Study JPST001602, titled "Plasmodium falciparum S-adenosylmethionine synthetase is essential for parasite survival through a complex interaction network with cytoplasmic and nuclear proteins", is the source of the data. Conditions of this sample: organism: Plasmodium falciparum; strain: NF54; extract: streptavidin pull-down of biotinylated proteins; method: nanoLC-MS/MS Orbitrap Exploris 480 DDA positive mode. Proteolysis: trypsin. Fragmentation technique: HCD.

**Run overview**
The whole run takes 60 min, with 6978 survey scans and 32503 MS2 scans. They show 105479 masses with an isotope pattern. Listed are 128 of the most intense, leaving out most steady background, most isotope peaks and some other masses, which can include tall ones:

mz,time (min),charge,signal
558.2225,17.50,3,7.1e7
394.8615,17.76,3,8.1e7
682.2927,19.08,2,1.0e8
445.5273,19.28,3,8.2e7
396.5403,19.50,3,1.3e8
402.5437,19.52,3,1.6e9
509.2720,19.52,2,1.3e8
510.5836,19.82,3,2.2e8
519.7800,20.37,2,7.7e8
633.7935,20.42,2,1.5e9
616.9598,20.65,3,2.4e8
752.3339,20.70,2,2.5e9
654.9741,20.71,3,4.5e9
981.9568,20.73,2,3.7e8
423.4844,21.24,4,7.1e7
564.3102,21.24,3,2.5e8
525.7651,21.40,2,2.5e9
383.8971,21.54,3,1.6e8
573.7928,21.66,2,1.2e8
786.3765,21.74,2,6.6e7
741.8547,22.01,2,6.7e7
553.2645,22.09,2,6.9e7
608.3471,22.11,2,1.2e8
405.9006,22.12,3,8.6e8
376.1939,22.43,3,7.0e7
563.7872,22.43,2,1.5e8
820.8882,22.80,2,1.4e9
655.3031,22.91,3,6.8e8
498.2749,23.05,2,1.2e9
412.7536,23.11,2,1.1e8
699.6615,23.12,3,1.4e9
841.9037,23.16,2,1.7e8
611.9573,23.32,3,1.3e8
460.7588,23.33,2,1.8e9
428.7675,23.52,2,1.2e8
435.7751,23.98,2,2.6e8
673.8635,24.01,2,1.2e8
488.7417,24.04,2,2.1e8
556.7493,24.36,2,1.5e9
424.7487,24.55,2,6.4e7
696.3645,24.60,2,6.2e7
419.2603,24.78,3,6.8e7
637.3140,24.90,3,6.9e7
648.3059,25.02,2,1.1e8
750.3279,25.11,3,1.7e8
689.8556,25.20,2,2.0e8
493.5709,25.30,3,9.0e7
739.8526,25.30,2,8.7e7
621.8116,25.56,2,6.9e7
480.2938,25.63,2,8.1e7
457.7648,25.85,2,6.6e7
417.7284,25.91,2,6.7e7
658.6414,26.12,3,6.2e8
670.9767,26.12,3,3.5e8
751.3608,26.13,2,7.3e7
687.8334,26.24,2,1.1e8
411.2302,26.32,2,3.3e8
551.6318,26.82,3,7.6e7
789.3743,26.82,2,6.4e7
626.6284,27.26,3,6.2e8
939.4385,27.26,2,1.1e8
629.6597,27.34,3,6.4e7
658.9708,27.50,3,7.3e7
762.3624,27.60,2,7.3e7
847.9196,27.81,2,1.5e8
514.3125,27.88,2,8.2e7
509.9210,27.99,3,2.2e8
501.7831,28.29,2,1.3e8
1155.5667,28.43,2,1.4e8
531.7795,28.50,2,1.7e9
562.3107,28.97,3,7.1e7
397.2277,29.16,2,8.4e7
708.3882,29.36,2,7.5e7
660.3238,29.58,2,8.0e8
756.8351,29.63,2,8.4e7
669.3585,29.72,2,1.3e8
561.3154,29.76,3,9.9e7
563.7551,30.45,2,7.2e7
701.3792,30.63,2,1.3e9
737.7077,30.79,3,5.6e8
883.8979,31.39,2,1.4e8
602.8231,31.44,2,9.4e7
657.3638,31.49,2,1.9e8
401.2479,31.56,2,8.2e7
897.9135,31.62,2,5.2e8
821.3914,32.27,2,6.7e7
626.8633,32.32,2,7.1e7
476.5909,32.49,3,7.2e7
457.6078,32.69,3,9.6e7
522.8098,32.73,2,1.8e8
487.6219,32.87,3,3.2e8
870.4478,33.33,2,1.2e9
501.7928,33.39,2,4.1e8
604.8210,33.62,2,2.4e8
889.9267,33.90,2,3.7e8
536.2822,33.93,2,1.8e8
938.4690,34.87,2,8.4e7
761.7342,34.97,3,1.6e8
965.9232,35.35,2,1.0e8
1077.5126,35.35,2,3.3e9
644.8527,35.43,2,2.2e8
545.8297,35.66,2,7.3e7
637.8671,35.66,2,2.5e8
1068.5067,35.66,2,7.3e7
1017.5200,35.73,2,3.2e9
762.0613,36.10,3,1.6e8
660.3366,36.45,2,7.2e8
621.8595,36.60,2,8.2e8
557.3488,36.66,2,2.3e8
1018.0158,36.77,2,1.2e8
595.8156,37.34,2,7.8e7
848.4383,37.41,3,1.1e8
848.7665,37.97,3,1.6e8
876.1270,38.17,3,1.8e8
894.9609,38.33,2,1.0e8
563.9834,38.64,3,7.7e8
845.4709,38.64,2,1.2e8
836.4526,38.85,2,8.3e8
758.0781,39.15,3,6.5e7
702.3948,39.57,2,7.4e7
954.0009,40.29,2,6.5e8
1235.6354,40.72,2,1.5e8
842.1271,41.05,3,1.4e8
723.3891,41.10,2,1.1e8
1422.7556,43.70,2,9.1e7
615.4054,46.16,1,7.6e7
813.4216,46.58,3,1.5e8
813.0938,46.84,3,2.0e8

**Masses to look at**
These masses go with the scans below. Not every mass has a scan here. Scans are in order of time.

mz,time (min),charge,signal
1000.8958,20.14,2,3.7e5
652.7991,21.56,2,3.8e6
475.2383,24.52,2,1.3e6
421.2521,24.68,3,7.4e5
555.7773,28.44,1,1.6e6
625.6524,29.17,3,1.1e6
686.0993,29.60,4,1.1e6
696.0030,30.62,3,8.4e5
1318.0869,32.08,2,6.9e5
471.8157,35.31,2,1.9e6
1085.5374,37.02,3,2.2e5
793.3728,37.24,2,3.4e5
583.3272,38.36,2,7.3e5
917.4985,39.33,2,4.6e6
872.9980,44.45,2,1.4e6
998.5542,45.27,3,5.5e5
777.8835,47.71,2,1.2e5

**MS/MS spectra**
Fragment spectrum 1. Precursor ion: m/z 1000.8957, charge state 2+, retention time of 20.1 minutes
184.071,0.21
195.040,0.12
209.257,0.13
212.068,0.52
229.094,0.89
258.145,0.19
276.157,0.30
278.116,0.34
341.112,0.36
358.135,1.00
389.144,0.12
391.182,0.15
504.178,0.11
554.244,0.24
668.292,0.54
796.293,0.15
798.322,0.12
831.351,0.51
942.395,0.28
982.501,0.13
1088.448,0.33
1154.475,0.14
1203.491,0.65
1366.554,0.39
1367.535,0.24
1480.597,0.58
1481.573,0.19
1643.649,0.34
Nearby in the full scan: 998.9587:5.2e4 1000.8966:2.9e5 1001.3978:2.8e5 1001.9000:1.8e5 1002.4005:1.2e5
What each peak is:
ion	m/z
y2 +EK	276.157
y3 +D	391.182
y4 +Y	554.244
y5 +N	668.292
y6 +Y	831.351
y8 +EQ	1088.448
y9 +D	1203.491
y10 +Y	1366.554
y11 +N	1480.597
y12 +Y	1643.649
b2 +NN	229.094
b3 +E	358.135
y2-H2O	258.145
y7-NH3	942.395
b2-NH3	212.068
b3-NH3	341.112
b4-NH3	504.178
int YN	278.116
Interpretation: NNEYNYDEQYNYDEK, very strong

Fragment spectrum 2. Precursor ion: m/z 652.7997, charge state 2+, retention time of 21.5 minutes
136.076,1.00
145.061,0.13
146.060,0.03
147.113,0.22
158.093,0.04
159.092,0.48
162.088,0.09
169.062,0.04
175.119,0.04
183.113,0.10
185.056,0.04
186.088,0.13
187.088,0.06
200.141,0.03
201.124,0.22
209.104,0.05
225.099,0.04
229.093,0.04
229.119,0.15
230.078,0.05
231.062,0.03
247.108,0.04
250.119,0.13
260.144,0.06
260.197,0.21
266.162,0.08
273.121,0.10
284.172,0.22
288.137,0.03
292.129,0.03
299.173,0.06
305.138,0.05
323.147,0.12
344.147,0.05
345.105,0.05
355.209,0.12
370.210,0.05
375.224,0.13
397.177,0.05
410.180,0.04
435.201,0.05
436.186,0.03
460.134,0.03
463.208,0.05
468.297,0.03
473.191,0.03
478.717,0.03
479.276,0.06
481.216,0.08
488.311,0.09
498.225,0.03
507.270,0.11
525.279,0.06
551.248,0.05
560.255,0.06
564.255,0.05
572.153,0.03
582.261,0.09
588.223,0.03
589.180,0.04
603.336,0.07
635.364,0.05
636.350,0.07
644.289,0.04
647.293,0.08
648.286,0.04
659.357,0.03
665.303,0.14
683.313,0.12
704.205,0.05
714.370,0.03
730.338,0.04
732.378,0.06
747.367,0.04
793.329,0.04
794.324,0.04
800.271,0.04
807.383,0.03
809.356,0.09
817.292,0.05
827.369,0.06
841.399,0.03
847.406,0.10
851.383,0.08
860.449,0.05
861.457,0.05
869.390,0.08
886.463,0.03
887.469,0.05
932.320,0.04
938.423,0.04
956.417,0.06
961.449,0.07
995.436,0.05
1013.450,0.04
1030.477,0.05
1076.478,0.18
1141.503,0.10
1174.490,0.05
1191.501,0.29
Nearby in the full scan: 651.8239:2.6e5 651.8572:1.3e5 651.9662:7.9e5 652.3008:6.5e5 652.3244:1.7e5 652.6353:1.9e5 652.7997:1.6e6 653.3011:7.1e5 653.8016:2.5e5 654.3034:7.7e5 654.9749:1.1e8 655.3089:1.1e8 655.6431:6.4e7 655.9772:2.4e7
What each peak is:
ion	m/z
y1 +K	147.113
y2 +I	260.197
y3 +D	375.224
y4 +I	488.311
y5 +D	603.336
y6 +E	732.378
y7 +D	847.406
y8 +N	961.449
y9 +D	1076.478
y10 +D	1191.501
b2 +ID	229.119
b3 +D	344.147
b7	817.292
y6-H2O	714.370
a2	201.124
precursor-NH3^2	644.289
int DDN	345.105
int DDND	460.134
int DEDI	473.191
Interpretation: IDDNDEDIDIK, very strong

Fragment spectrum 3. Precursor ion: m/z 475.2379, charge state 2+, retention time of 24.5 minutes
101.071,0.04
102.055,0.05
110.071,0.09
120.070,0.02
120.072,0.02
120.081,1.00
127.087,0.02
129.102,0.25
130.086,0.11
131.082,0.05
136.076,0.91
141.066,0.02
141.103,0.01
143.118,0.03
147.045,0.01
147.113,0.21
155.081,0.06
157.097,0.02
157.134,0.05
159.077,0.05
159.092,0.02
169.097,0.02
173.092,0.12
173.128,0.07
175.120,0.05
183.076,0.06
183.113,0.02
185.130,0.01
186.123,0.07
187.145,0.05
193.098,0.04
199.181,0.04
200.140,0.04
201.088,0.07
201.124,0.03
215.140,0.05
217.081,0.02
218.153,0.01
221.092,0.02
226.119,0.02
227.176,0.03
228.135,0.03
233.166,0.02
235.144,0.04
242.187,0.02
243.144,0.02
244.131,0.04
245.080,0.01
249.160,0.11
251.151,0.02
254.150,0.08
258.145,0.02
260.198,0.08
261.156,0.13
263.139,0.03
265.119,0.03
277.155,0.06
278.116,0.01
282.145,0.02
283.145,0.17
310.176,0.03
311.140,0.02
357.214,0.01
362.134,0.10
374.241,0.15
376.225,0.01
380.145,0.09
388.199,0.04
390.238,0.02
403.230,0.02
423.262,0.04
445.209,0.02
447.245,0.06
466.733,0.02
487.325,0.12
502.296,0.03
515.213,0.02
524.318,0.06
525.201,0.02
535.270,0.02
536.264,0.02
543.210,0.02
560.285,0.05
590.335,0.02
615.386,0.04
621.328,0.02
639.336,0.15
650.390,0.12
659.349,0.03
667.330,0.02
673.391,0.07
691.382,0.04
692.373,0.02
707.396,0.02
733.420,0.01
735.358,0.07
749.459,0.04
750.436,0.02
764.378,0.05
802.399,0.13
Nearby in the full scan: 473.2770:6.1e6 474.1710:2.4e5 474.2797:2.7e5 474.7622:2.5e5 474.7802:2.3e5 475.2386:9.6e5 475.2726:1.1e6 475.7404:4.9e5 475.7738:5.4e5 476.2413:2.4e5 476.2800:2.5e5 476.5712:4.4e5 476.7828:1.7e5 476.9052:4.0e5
What each peak is:
ion	m/z
y1 +K	147.113
y2 +I	260.198
y3 +Y	423.262
y5 +DT	639.336
y6 +Y	802.399
b2 +FY	311.140
y1-H2O	129.102
y1-NH3	130.086
y2-H2O	242.187
y5-H2O	621.328
a2	283.145
int DT	217.081
int YI-CO	249.160
int TY	265.119
int YI	277.155
int YDT-H2O	362.134
int YDT	380.145
int YDTY	543.210
immonium F	120.081
immonium Y	136.076
Interpretation: FYDTYIK, very strong

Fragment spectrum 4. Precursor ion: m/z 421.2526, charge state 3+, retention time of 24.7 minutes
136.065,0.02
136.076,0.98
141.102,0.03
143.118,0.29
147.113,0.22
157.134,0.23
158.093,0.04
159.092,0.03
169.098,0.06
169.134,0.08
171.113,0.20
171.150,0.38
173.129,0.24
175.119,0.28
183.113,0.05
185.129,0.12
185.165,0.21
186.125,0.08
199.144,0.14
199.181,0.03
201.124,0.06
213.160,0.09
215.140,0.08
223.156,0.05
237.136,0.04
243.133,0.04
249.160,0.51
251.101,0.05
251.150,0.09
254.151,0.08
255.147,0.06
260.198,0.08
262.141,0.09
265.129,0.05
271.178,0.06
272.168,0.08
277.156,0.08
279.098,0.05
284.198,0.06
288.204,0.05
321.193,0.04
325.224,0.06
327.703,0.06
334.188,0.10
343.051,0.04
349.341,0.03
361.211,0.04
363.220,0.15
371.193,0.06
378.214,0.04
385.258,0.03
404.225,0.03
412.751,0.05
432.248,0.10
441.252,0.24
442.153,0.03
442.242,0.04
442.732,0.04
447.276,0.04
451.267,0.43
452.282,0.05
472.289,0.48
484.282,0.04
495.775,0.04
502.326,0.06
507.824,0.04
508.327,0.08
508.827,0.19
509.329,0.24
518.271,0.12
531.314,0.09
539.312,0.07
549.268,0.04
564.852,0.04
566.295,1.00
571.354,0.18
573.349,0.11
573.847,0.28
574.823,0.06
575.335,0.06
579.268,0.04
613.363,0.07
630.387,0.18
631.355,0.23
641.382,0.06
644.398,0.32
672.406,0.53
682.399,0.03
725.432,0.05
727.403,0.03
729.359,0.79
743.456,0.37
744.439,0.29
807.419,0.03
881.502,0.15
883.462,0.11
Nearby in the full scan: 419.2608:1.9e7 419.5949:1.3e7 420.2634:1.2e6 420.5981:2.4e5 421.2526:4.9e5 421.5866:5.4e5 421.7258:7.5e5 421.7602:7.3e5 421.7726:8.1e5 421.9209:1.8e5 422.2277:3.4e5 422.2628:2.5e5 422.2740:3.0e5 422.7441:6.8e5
What each peak is:
ion	m/z
y1 +R	175.119
y3 +TQ	404.225
y4 +N	518.271
y5 +L	631.355
y6 +L	744.439
y7 +H	881.502
y7^2	441.252
y9^2 +PV	539.312
b2 +IA	185.129
y1-NH3	158.093
y7-H2O^2	432.248
a2	157.134
Interpretation: IAPVHLLNTQR, strong

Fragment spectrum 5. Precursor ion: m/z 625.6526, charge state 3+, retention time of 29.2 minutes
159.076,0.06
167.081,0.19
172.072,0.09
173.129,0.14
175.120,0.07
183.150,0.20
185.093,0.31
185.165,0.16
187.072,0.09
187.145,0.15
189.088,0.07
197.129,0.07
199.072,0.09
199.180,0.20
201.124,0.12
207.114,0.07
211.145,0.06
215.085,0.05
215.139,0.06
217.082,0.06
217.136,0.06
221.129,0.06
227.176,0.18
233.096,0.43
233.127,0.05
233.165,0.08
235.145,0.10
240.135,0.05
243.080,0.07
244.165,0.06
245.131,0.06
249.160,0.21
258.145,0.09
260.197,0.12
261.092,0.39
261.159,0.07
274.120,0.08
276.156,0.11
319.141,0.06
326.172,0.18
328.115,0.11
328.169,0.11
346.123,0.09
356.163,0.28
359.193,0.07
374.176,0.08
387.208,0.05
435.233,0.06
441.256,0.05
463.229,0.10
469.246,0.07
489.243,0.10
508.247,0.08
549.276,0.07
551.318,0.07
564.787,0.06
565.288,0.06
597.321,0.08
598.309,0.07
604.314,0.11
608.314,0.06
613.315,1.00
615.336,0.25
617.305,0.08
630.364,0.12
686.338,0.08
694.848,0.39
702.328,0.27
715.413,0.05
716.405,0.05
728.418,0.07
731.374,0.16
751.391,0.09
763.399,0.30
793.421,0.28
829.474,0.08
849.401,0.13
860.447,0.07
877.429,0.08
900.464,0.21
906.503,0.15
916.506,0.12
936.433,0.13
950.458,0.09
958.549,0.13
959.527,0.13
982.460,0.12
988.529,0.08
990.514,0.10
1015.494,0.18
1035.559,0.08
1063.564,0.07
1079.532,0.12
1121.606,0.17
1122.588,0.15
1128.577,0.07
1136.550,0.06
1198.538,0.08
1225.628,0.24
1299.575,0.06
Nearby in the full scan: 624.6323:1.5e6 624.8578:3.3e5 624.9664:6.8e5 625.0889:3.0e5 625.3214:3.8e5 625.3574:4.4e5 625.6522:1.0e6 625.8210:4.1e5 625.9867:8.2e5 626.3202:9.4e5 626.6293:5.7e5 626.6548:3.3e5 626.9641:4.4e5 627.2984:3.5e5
What each peak is:
ion	m/z
y2 +EK	276.156
y4 +KF	551.318
y6 +PD	763.399
y7 +H	900.464
y8 +D	1015.494
y8^2	508.247
y9 +I	1128.577
y9^2	564.787
y10 +P	1225.628
y10^2	613.315
y11^2 +Y	694.848
y12^2 +L	751.391
b2 +EM	261.092
b3 +I	374.176
y2-H2O	258.145
y10-H2O^2	604.314
y11-NH3^2	686.338
b2-H2O	243.080
b3-H2O	356.163
b4-H2O	469.246
a2	233.096
int PID	326.172
int PIDH	463.229
y9^2 M+1	565.288
Interpretation: EMILYPIDHPDKFEK, very strong
Apparently also in the isolation window: GEFSTLPLEEK/2 at m/z 625.32, with b2 187.072, y5 615.336, y6 728.418, y7 829.474, y8 916.506, y9 1063.564

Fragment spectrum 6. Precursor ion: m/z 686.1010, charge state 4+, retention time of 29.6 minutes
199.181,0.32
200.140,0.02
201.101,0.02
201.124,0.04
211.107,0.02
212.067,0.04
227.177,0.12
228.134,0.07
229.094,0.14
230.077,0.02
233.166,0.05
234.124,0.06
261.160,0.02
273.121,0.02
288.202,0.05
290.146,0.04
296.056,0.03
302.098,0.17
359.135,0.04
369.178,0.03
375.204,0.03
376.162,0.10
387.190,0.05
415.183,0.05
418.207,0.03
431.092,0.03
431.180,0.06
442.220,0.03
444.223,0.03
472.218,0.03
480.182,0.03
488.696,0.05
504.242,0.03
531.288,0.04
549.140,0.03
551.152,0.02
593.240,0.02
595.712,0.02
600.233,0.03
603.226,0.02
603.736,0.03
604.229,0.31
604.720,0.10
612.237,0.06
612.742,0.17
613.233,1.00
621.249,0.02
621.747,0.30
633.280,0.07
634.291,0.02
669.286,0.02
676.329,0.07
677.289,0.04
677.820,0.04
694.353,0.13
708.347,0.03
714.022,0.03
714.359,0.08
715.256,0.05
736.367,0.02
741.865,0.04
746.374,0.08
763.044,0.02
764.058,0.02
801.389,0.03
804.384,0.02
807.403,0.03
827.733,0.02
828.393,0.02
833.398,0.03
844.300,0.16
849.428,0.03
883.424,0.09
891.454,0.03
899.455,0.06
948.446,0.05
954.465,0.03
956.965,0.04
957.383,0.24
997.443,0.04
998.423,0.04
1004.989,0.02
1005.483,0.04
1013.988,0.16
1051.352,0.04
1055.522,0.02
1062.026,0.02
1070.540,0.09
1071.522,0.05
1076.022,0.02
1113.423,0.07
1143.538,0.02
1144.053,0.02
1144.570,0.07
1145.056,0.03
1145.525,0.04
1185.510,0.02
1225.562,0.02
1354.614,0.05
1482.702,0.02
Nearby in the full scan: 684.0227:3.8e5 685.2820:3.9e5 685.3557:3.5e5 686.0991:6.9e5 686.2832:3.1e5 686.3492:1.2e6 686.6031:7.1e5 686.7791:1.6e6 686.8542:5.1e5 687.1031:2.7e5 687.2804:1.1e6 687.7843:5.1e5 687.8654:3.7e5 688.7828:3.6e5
What each peak is:
ion	m/z
y4	504.242
y5 +E	633.280
y6 +I	746.374
y7 +H	883.424
y7^2	442.220
y10 +ENV	1225.562
y11 +E	1354.614
y11^2	677.820
y12 +K	1482.702
y12^2	741.865
y15^2 +TTL	899.455
y16^2 +D	956.965
y17^2 +N	1013.988
y17^3	676.329
y18^2 +I	1070.540
y18^3	714.022
y19^2 +F	1144.053
y19^3	763.044
b2 +IL	227.177
y16-NH3^2	948.446
y17-H2O^2	1004.989
y17-NH3^2	1005.483
y18-NH3^2	1062.026
a2	199.181
int KEE-H2O	369.178
int NFI	375.204
int NNF	376.162
int KEE	387.190
y18^3 M+1	714.359
Interpretation: ILNNFINDTTLKEENVHIENNEK, very strong

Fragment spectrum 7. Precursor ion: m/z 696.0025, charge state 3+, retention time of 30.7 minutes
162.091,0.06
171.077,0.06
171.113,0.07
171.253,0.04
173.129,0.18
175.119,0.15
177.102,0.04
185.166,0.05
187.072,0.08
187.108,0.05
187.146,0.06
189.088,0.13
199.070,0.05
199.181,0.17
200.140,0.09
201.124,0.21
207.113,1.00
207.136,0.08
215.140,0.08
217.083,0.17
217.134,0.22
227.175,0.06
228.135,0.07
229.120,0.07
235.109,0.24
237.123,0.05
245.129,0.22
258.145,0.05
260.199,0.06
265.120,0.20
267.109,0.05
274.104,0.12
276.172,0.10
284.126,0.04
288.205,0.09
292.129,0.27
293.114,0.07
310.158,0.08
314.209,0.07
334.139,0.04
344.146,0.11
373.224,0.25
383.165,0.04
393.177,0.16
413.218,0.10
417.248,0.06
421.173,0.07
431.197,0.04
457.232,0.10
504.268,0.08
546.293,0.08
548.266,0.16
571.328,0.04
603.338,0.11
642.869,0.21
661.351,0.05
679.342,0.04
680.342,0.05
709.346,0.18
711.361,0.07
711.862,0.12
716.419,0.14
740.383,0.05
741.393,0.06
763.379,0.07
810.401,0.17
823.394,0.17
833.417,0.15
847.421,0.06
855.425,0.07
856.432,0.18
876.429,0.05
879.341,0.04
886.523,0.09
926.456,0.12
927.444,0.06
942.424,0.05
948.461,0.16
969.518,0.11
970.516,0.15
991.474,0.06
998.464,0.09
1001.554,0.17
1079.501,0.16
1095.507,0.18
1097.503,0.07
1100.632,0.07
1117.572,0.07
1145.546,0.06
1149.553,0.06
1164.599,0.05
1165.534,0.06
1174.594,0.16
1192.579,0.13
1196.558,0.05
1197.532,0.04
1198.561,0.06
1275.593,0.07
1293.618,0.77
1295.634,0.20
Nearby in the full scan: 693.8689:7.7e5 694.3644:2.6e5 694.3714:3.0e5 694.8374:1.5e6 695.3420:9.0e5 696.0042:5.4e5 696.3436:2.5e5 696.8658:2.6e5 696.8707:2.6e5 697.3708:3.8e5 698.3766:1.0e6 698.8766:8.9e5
What each peak is:
ion	m/z
y1 +R	175.119
y2 +L	288.205
y3 +E	417.248
y4 +E	546.293
y5 +Y	709.346
y6 +T	810.401
y8 +GM	998.464
y9 +P	1095.507
y9^2	548.266
y10 +T	1196.558
y11 +P	1293.618
y12^2 +K	711.361
y14^2 +PF	833.417
y16^2 +GE	926.456
b2 +SF	235.109
b3 +G	292.129
b4 +E	421.173
b9	991.474
b11 +PG	1145.546
y11-H2O	1275.593
a2	207.113
a4	393.177
a11	1117.572
int GEP	284.126
int FGE	334.139
int PFK	373.224
int FGEP	431.197
int PFKPT	571.328
Interpretation: SFGEPFKPTPGMTYEELR, very strong

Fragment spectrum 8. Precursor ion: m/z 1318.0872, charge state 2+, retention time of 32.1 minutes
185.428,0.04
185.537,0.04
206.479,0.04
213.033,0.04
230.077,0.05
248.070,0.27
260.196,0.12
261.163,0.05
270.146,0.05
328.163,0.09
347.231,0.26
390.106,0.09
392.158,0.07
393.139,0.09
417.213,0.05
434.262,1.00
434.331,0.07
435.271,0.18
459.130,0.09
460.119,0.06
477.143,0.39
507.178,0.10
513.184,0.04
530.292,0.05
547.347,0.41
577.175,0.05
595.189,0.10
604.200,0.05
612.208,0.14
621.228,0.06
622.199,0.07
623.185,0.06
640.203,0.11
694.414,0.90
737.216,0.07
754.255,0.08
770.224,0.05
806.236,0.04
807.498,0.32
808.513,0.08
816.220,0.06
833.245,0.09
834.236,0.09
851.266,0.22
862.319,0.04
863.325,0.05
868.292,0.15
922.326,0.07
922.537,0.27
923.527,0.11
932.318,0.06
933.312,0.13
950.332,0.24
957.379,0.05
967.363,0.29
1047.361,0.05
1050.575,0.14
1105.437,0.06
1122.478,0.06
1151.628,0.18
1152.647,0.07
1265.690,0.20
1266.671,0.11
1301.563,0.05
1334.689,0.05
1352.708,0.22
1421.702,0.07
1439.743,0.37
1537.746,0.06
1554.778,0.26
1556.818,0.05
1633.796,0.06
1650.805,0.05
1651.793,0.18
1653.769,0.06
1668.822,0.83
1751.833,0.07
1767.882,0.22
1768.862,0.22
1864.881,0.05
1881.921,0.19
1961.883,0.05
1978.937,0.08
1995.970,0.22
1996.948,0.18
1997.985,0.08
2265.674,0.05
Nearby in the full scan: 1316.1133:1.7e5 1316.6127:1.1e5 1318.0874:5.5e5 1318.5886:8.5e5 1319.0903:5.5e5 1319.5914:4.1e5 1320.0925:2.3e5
What each peak is:
ion	m/z
y2 +LK	260.196
y3 +S	347.231
y4 +S	434.262
y5 +I	547.347
y6 +F	694.414
y7 +I	807.498
y8 +D	922.537
y9 +Q	1050.575
y10 +T	1151.628
y11 +N	1265.690
y12 +S	1352.708
y13 +S	1439.743
y14 +D	1554.778
y15 +N	1668.822
y16 +V	1767.882
y17 +N	1881.921
y18 +N	1995.970
b2 +SC(+57.02)	248.070
b4 +ND	477.143
b5 +Y	640.203
b6 +N	754.255
b7 +N	868.292
b8 +V	967.363
y12-H2O	1334.689
y14-NH3	1537.746
y15-H2O	1650.805
y15-NH3	1651.793
y17-NH3	1864.881
y18-NH3	1978.937
b4-H2O	459.130
b4-NH3	460.119
b5-H2O	622.199
b5-NH3	623.185
b6-NH3	737.216
b7-NH3	851.266
b8-NH3	950.332
a5	612.208
int ND	230.077
int IF	261.163
int NNV	328.163
int C(+57.02)ND	390.106
int YNN	392.158
int NDY	393.139
Interpretation: SC(+57.02)NDYNNVNDSSNTQDIFISSLK, very strong

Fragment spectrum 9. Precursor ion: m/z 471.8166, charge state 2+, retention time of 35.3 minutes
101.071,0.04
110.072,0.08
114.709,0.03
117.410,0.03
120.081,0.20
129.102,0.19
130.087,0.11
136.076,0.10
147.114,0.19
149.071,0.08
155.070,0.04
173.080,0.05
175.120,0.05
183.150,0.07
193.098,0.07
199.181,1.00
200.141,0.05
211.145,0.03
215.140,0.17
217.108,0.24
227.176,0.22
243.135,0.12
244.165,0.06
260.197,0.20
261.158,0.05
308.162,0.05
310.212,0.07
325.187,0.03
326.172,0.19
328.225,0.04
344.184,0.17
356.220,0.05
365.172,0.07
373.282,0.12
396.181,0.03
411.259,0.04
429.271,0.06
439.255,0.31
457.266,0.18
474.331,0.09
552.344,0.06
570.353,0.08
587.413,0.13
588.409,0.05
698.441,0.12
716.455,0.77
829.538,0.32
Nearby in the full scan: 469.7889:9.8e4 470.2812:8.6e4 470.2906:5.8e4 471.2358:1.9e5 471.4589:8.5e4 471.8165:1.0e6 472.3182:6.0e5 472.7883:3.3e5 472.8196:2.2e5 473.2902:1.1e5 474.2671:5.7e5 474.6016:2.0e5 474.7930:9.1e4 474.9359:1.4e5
What each peak is:
ion	m/z
y1 +K	147.114
y2 +I	260.197
y3 +L	373.282
y4 +T	474.331
y5 +L	587.413
y6 +E	716.455
y7 +I	829.538
b2 +II	227.176
b3 +E	356.220
b5 +LT	570.353
y1-H2O	129.102
y1-NH3	130.087
y6-H2O	698.441
b5-H2O	552.344
a2	199.181
a3	328.225
int LT	215.140
int IE	243.135
int ELT-H2O	326.172
int ELT	344.184
int IELT	457.266
Interpretation: IIELTLIK, very strong

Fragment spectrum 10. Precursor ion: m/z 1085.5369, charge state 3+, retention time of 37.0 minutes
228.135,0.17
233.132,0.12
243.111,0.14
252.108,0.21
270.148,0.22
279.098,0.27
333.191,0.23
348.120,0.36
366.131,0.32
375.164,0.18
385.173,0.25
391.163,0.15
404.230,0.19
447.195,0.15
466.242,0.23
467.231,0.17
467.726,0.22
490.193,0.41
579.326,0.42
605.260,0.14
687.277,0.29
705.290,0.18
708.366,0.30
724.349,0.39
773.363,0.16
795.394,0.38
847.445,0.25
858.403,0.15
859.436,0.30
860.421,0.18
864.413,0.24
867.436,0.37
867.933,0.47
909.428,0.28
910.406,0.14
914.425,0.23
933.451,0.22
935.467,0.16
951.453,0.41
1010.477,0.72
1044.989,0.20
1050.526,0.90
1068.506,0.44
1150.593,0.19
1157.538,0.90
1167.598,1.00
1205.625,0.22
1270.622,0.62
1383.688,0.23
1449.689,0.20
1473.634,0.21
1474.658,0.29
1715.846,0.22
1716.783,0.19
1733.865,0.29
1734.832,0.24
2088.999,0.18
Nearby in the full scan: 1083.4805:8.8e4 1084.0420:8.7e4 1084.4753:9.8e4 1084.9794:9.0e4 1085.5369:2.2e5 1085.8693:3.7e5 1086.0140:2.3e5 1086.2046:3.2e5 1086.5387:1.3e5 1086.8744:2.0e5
What each peak is:
ion	m/z
y6	724.349
y8 +NA	909.428
y9 +T	1010.477
y10 +F	1157.538
y11 +L	1270.622
y12 +L	1383.688
y16^2	914.425
b2 +NH	252.108
b4 +TI	466.242
b5 +I	579.326
b6 +E	708.366
b7 +S	795.394
b11	1167.598
y3-H2O	404.230
b8-H2O	864.413
b9-H2O	951.453
b10-H2O	1050.526
b11-NH3	1150.593
int NQ	243.111
int PYN	375.164
int PYND	490.193
Interpretation: NHTIIESSSVVPYNDNTLLFTNAGMNQFK, strong

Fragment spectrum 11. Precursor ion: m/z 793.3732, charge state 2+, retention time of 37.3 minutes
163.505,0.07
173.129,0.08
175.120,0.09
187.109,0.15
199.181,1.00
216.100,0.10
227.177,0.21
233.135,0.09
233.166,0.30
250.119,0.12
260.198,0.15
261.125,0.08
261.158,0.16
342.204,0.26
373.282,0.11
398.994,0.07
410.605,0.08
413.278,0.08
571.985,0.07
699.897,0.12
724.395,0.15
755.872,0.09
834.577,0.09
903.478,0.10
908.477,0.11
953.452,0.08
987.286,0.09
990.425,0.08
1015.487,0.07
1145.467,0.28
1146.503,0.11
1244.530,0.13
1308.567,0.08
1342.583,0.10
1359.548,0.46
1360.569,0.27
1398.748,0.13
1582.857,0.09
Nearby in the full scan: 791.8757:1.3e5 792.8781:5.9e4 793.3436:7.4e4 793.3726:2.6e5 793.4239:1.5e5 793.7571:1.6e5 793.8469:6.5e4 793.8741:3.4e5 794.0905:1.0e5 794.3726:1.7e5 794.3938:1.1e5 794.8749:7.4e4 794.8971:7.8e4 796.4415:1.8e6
What each peak is: none
Interpretation: no confident match

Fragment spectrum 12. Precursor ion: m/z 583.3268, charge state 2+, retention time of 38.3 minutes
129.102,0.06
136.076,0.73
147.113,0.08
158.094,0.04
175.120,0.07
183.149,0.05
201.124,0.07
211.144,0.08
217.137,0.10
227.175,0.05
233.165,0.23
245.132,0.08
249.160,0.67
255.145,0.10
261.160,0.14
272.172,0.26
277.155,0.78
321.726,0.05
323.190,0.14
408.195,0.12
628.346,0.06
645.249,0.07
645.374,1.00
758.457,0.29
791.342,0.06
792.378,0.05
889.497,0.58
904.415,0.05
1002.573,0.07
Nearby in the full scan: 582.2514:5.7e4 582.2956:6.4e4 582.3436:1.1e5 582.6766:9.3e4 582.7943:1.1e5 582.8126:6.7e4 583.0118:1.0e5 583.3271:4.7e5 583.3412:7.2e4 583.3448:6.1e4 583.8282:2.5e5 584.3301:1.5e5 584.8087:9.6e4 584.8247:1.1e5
What each peak is:
ion	m/z
y1 +R	175.120
y2 +P	272.172
y5 +PLY	645.374
y5^2	323.190
y6 +L	758.457
y7 +M	889.497
y8 +L	1002.573
b2 +YL	277.155
b3 +M	408.195
y1-NH3	158.094
y2-NH3	255.145
y5-NH3	628.346
a2	249.160
int LP-CO	183.149
int LP	211.144
int LM-CO	217.137
int LM	245.132
immonium Y	136.076
Interpretation: YLMLPLYPR, very strong

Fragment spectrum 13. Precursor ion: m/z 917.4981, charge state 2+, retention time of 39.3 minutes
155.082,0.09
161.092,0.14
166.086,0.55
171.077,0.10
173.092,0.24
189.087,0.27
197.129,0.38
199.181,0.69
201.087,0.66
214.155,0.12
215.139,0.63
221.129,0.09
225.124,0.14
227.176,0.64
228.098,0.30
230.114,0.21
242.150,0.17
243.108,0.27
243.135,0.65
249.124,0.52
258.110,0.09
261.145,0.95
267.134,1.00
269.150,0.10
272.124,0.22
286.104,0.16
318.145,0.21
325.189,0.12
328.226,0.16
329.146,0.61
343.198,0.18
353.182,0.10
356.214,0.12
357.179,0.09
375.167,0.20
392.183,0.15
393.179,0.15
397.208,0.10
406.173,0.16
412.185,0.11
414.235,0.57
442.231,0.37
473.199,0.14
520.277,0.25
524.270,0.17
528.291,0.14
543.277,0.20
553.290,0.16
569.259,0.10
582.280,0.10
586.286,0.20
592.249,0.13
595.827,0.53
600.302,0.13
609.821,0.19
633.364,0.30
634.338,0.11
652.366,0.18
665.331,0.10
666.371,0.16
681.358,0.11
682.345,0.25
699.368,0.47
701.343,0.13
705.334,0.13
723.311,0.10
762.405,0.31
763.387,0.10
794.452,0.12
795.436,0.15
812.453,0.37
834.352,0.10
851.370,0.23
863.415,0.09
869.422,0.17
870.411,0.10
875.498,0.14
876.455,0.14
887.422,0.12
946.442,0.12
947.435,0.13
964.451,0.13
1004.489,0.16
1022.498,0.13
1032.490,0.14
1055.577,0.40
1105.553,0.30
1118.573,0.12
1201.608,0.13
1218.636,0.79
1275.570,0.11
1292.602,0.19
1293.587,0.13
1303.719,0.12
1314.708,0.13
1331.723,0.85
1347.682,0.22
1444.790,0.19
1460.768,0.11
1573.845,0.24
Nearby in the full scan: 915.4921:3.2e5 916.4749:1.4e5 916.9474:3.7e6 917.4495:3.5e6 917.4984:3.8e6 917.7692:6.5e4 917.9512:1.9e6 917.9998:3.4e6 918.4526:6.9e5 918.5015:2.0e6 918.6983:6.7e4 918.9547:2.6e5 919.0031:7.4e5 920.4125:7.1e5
What each peak is:
ion	m/z
y2 +IE	261.145
b2 +IL	227.176
b3 +T	328.226
b6 +QNE	699.368
b7 +I	812.453
b9 +KD	1055.577
b9^2	528.291
b10 +Y	1218.636
b10^2	609.821
b11 +L	1331.723
b11^2	666.371
b12 +I	1444.790
b13 +E	1573.845
y2-H2O	243.135
b6-H2O	681.358
b6-NH3	682.345
b7-H2O	794.452
b7-NH3	795.436
b10-NH3	1201.608
b11-NH3	1314.708
a2	199.181
int LTQ-H2O	325.189
int LTQ	343.198
int NEI	357.179
int DYL	392.183
int TQNE	473.199
int IKDY	520.277
Interpretation: ILTQNEIKDYLIEIE, very strong

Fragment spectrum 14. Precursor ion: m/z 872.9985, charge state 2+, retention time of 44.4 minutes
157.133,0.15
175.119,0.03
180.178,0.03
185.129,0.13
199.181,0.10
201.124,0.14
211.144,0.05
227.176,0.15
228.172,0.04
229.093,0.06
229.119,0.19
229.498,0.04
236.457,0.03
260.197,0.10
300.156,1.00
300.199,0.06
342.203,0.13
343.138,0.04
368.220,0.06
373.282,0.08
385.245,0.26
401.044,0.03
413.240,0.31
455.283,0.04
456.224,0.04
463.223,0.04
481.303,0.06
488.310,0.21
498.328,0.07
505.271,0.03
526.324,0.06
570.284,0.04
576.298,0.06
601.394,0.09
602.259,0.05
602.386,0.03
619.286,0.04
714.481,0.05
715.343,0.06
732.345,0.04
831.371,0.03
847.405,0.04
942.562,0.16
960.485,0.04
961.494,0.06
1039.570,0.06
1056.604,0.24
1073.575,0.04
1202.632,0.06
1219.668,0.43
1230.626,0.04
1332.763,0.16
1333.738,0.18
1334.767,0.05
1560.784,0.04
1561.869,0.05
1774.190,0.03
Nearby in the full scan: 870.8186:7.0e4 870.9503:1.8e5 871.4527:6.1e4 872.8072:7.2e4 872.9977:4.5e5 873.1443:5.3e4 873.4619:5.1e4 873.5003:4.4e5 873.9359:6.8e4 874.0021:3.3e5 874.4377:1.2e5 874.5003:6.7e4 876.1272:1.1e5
What each peak is:
ion	m/z
y2 +IK	260.197
y3 +L	373.282
y4 +D	488.310
y5 +I	601.394
y6 +L	714.481
y8 +NN	942.562
y9 +N	1056.604
y10 +Y	1219.668
y11 +L	1332.763
b2 +LA	185.129
b3 +D	300.156
b4 +L	413.240
b5 +L	526.324
y9-NH3	1039.570
y10-NH3	1202.632
a2	157.133
a4	385.245
a5	498.328
int LL-CO	199.181
int DL-CO	201.124
int LL	227.176
int NN	229.093
int DL	229.119
int DLL	342.203
int NNN	343.138
int NNNL	456.224
Interpretation: LADLLYNNNLIDLIK, very strong

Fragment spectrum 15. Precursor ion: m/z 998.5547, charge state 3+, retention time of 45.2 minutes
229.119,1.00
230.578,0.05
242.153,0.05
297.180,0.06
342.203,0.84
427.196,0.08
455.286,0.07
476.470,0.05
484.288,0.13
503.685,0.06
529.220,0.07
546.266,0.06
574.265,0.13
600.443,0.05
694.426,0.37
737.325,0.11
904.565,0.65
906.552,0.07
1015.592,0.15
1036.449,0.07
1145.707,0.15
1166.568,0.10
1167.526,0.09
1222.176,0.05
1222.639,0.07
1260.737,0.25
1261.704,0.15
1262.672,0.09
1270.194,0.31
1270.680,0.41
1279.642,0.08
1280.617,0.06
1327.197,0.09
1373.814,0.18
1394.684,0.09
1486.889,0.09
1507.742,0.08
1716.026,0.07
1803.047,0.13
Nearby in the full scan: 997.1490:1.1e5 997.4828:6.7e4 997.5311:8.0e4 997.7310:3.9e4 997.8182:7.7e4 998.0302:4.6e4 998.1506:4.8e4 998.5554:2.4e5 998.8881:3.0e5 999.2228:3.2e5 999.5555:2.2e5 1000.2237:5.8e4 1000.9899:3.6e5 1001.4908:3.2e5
What each peak is:
ion	m/z
y4	484.288
y6 +PI	694.426
y8 +PL	904.565
y10 +LQ	1145.707
y11 +D	1260.737
y12 +L	1373.814
y13 +L	1486.889
y15 +TQ	1716.026
y16 +S	1803.047
y22^2	1270.194
b2 +DL	229.119
b3 +I	342.203
b4 +L	455.286
b13	1507.742
y9-NH3	1015.592
int PSQN	427.196
int PSQNF	574.265
int PSQNFY	737.325
Interpretation: DLILPSQNFYSTQLLDLQPLPIHSIK, strong

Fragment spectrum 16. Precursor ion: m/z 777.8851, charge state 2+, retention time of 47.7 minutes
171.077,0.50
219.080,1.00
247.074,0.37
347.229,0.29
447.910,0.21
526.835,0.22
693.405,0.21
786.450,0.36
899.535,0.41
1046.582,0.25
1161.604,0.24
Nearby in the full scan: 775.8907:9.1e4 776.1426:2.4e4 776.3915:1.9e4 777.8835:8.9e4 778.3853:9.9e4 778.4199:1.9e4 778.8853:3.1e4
What each peak is:
ion	m/z
y3 +SIK	347.229
y6 +YLY	786.450
y7 +L	899.535
y8 +F	1046.582
y9 +D	1161.604
b2 +DM	247.074
a2	219.080
Interpretation: DMFDFLYLYSIK, very strong

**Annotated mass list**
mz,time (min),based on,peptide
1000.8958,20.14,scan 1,NNEYNYDEQYNYDEK
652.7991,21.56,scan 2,IDDNDEDIDIK
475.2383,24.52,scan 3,FYDTYIK
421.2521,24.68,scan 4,IAPVHLLNTQR
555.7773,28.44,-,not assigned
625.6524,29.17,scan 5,EMILYPIDHPDKFEK
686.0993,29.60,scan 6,ILNNFINDTTLKEENVHIENNEK
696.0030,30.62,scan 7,SFGEPFKPTPGMTYEELR
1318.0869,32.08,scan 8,SC(+57.02)NDYNNVNDSSNTQDIFISSLK
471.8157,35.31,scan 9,IIELTLIK
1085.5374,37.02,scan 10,NHTIIESSSVVPYNDNTLLFTNAGMNQFK
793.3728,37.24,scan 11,not assigned
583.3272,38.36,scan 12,YLMLPLYPR
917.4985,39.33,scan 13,ILTQNEIKDYLIEIE
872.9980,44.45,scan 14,LADLLYNNNLIDLIK
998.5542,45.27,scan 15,DLILPSQNFYSTQLLDLQPLPIHSIK
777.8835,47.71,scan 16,DMFDFLYLYSIK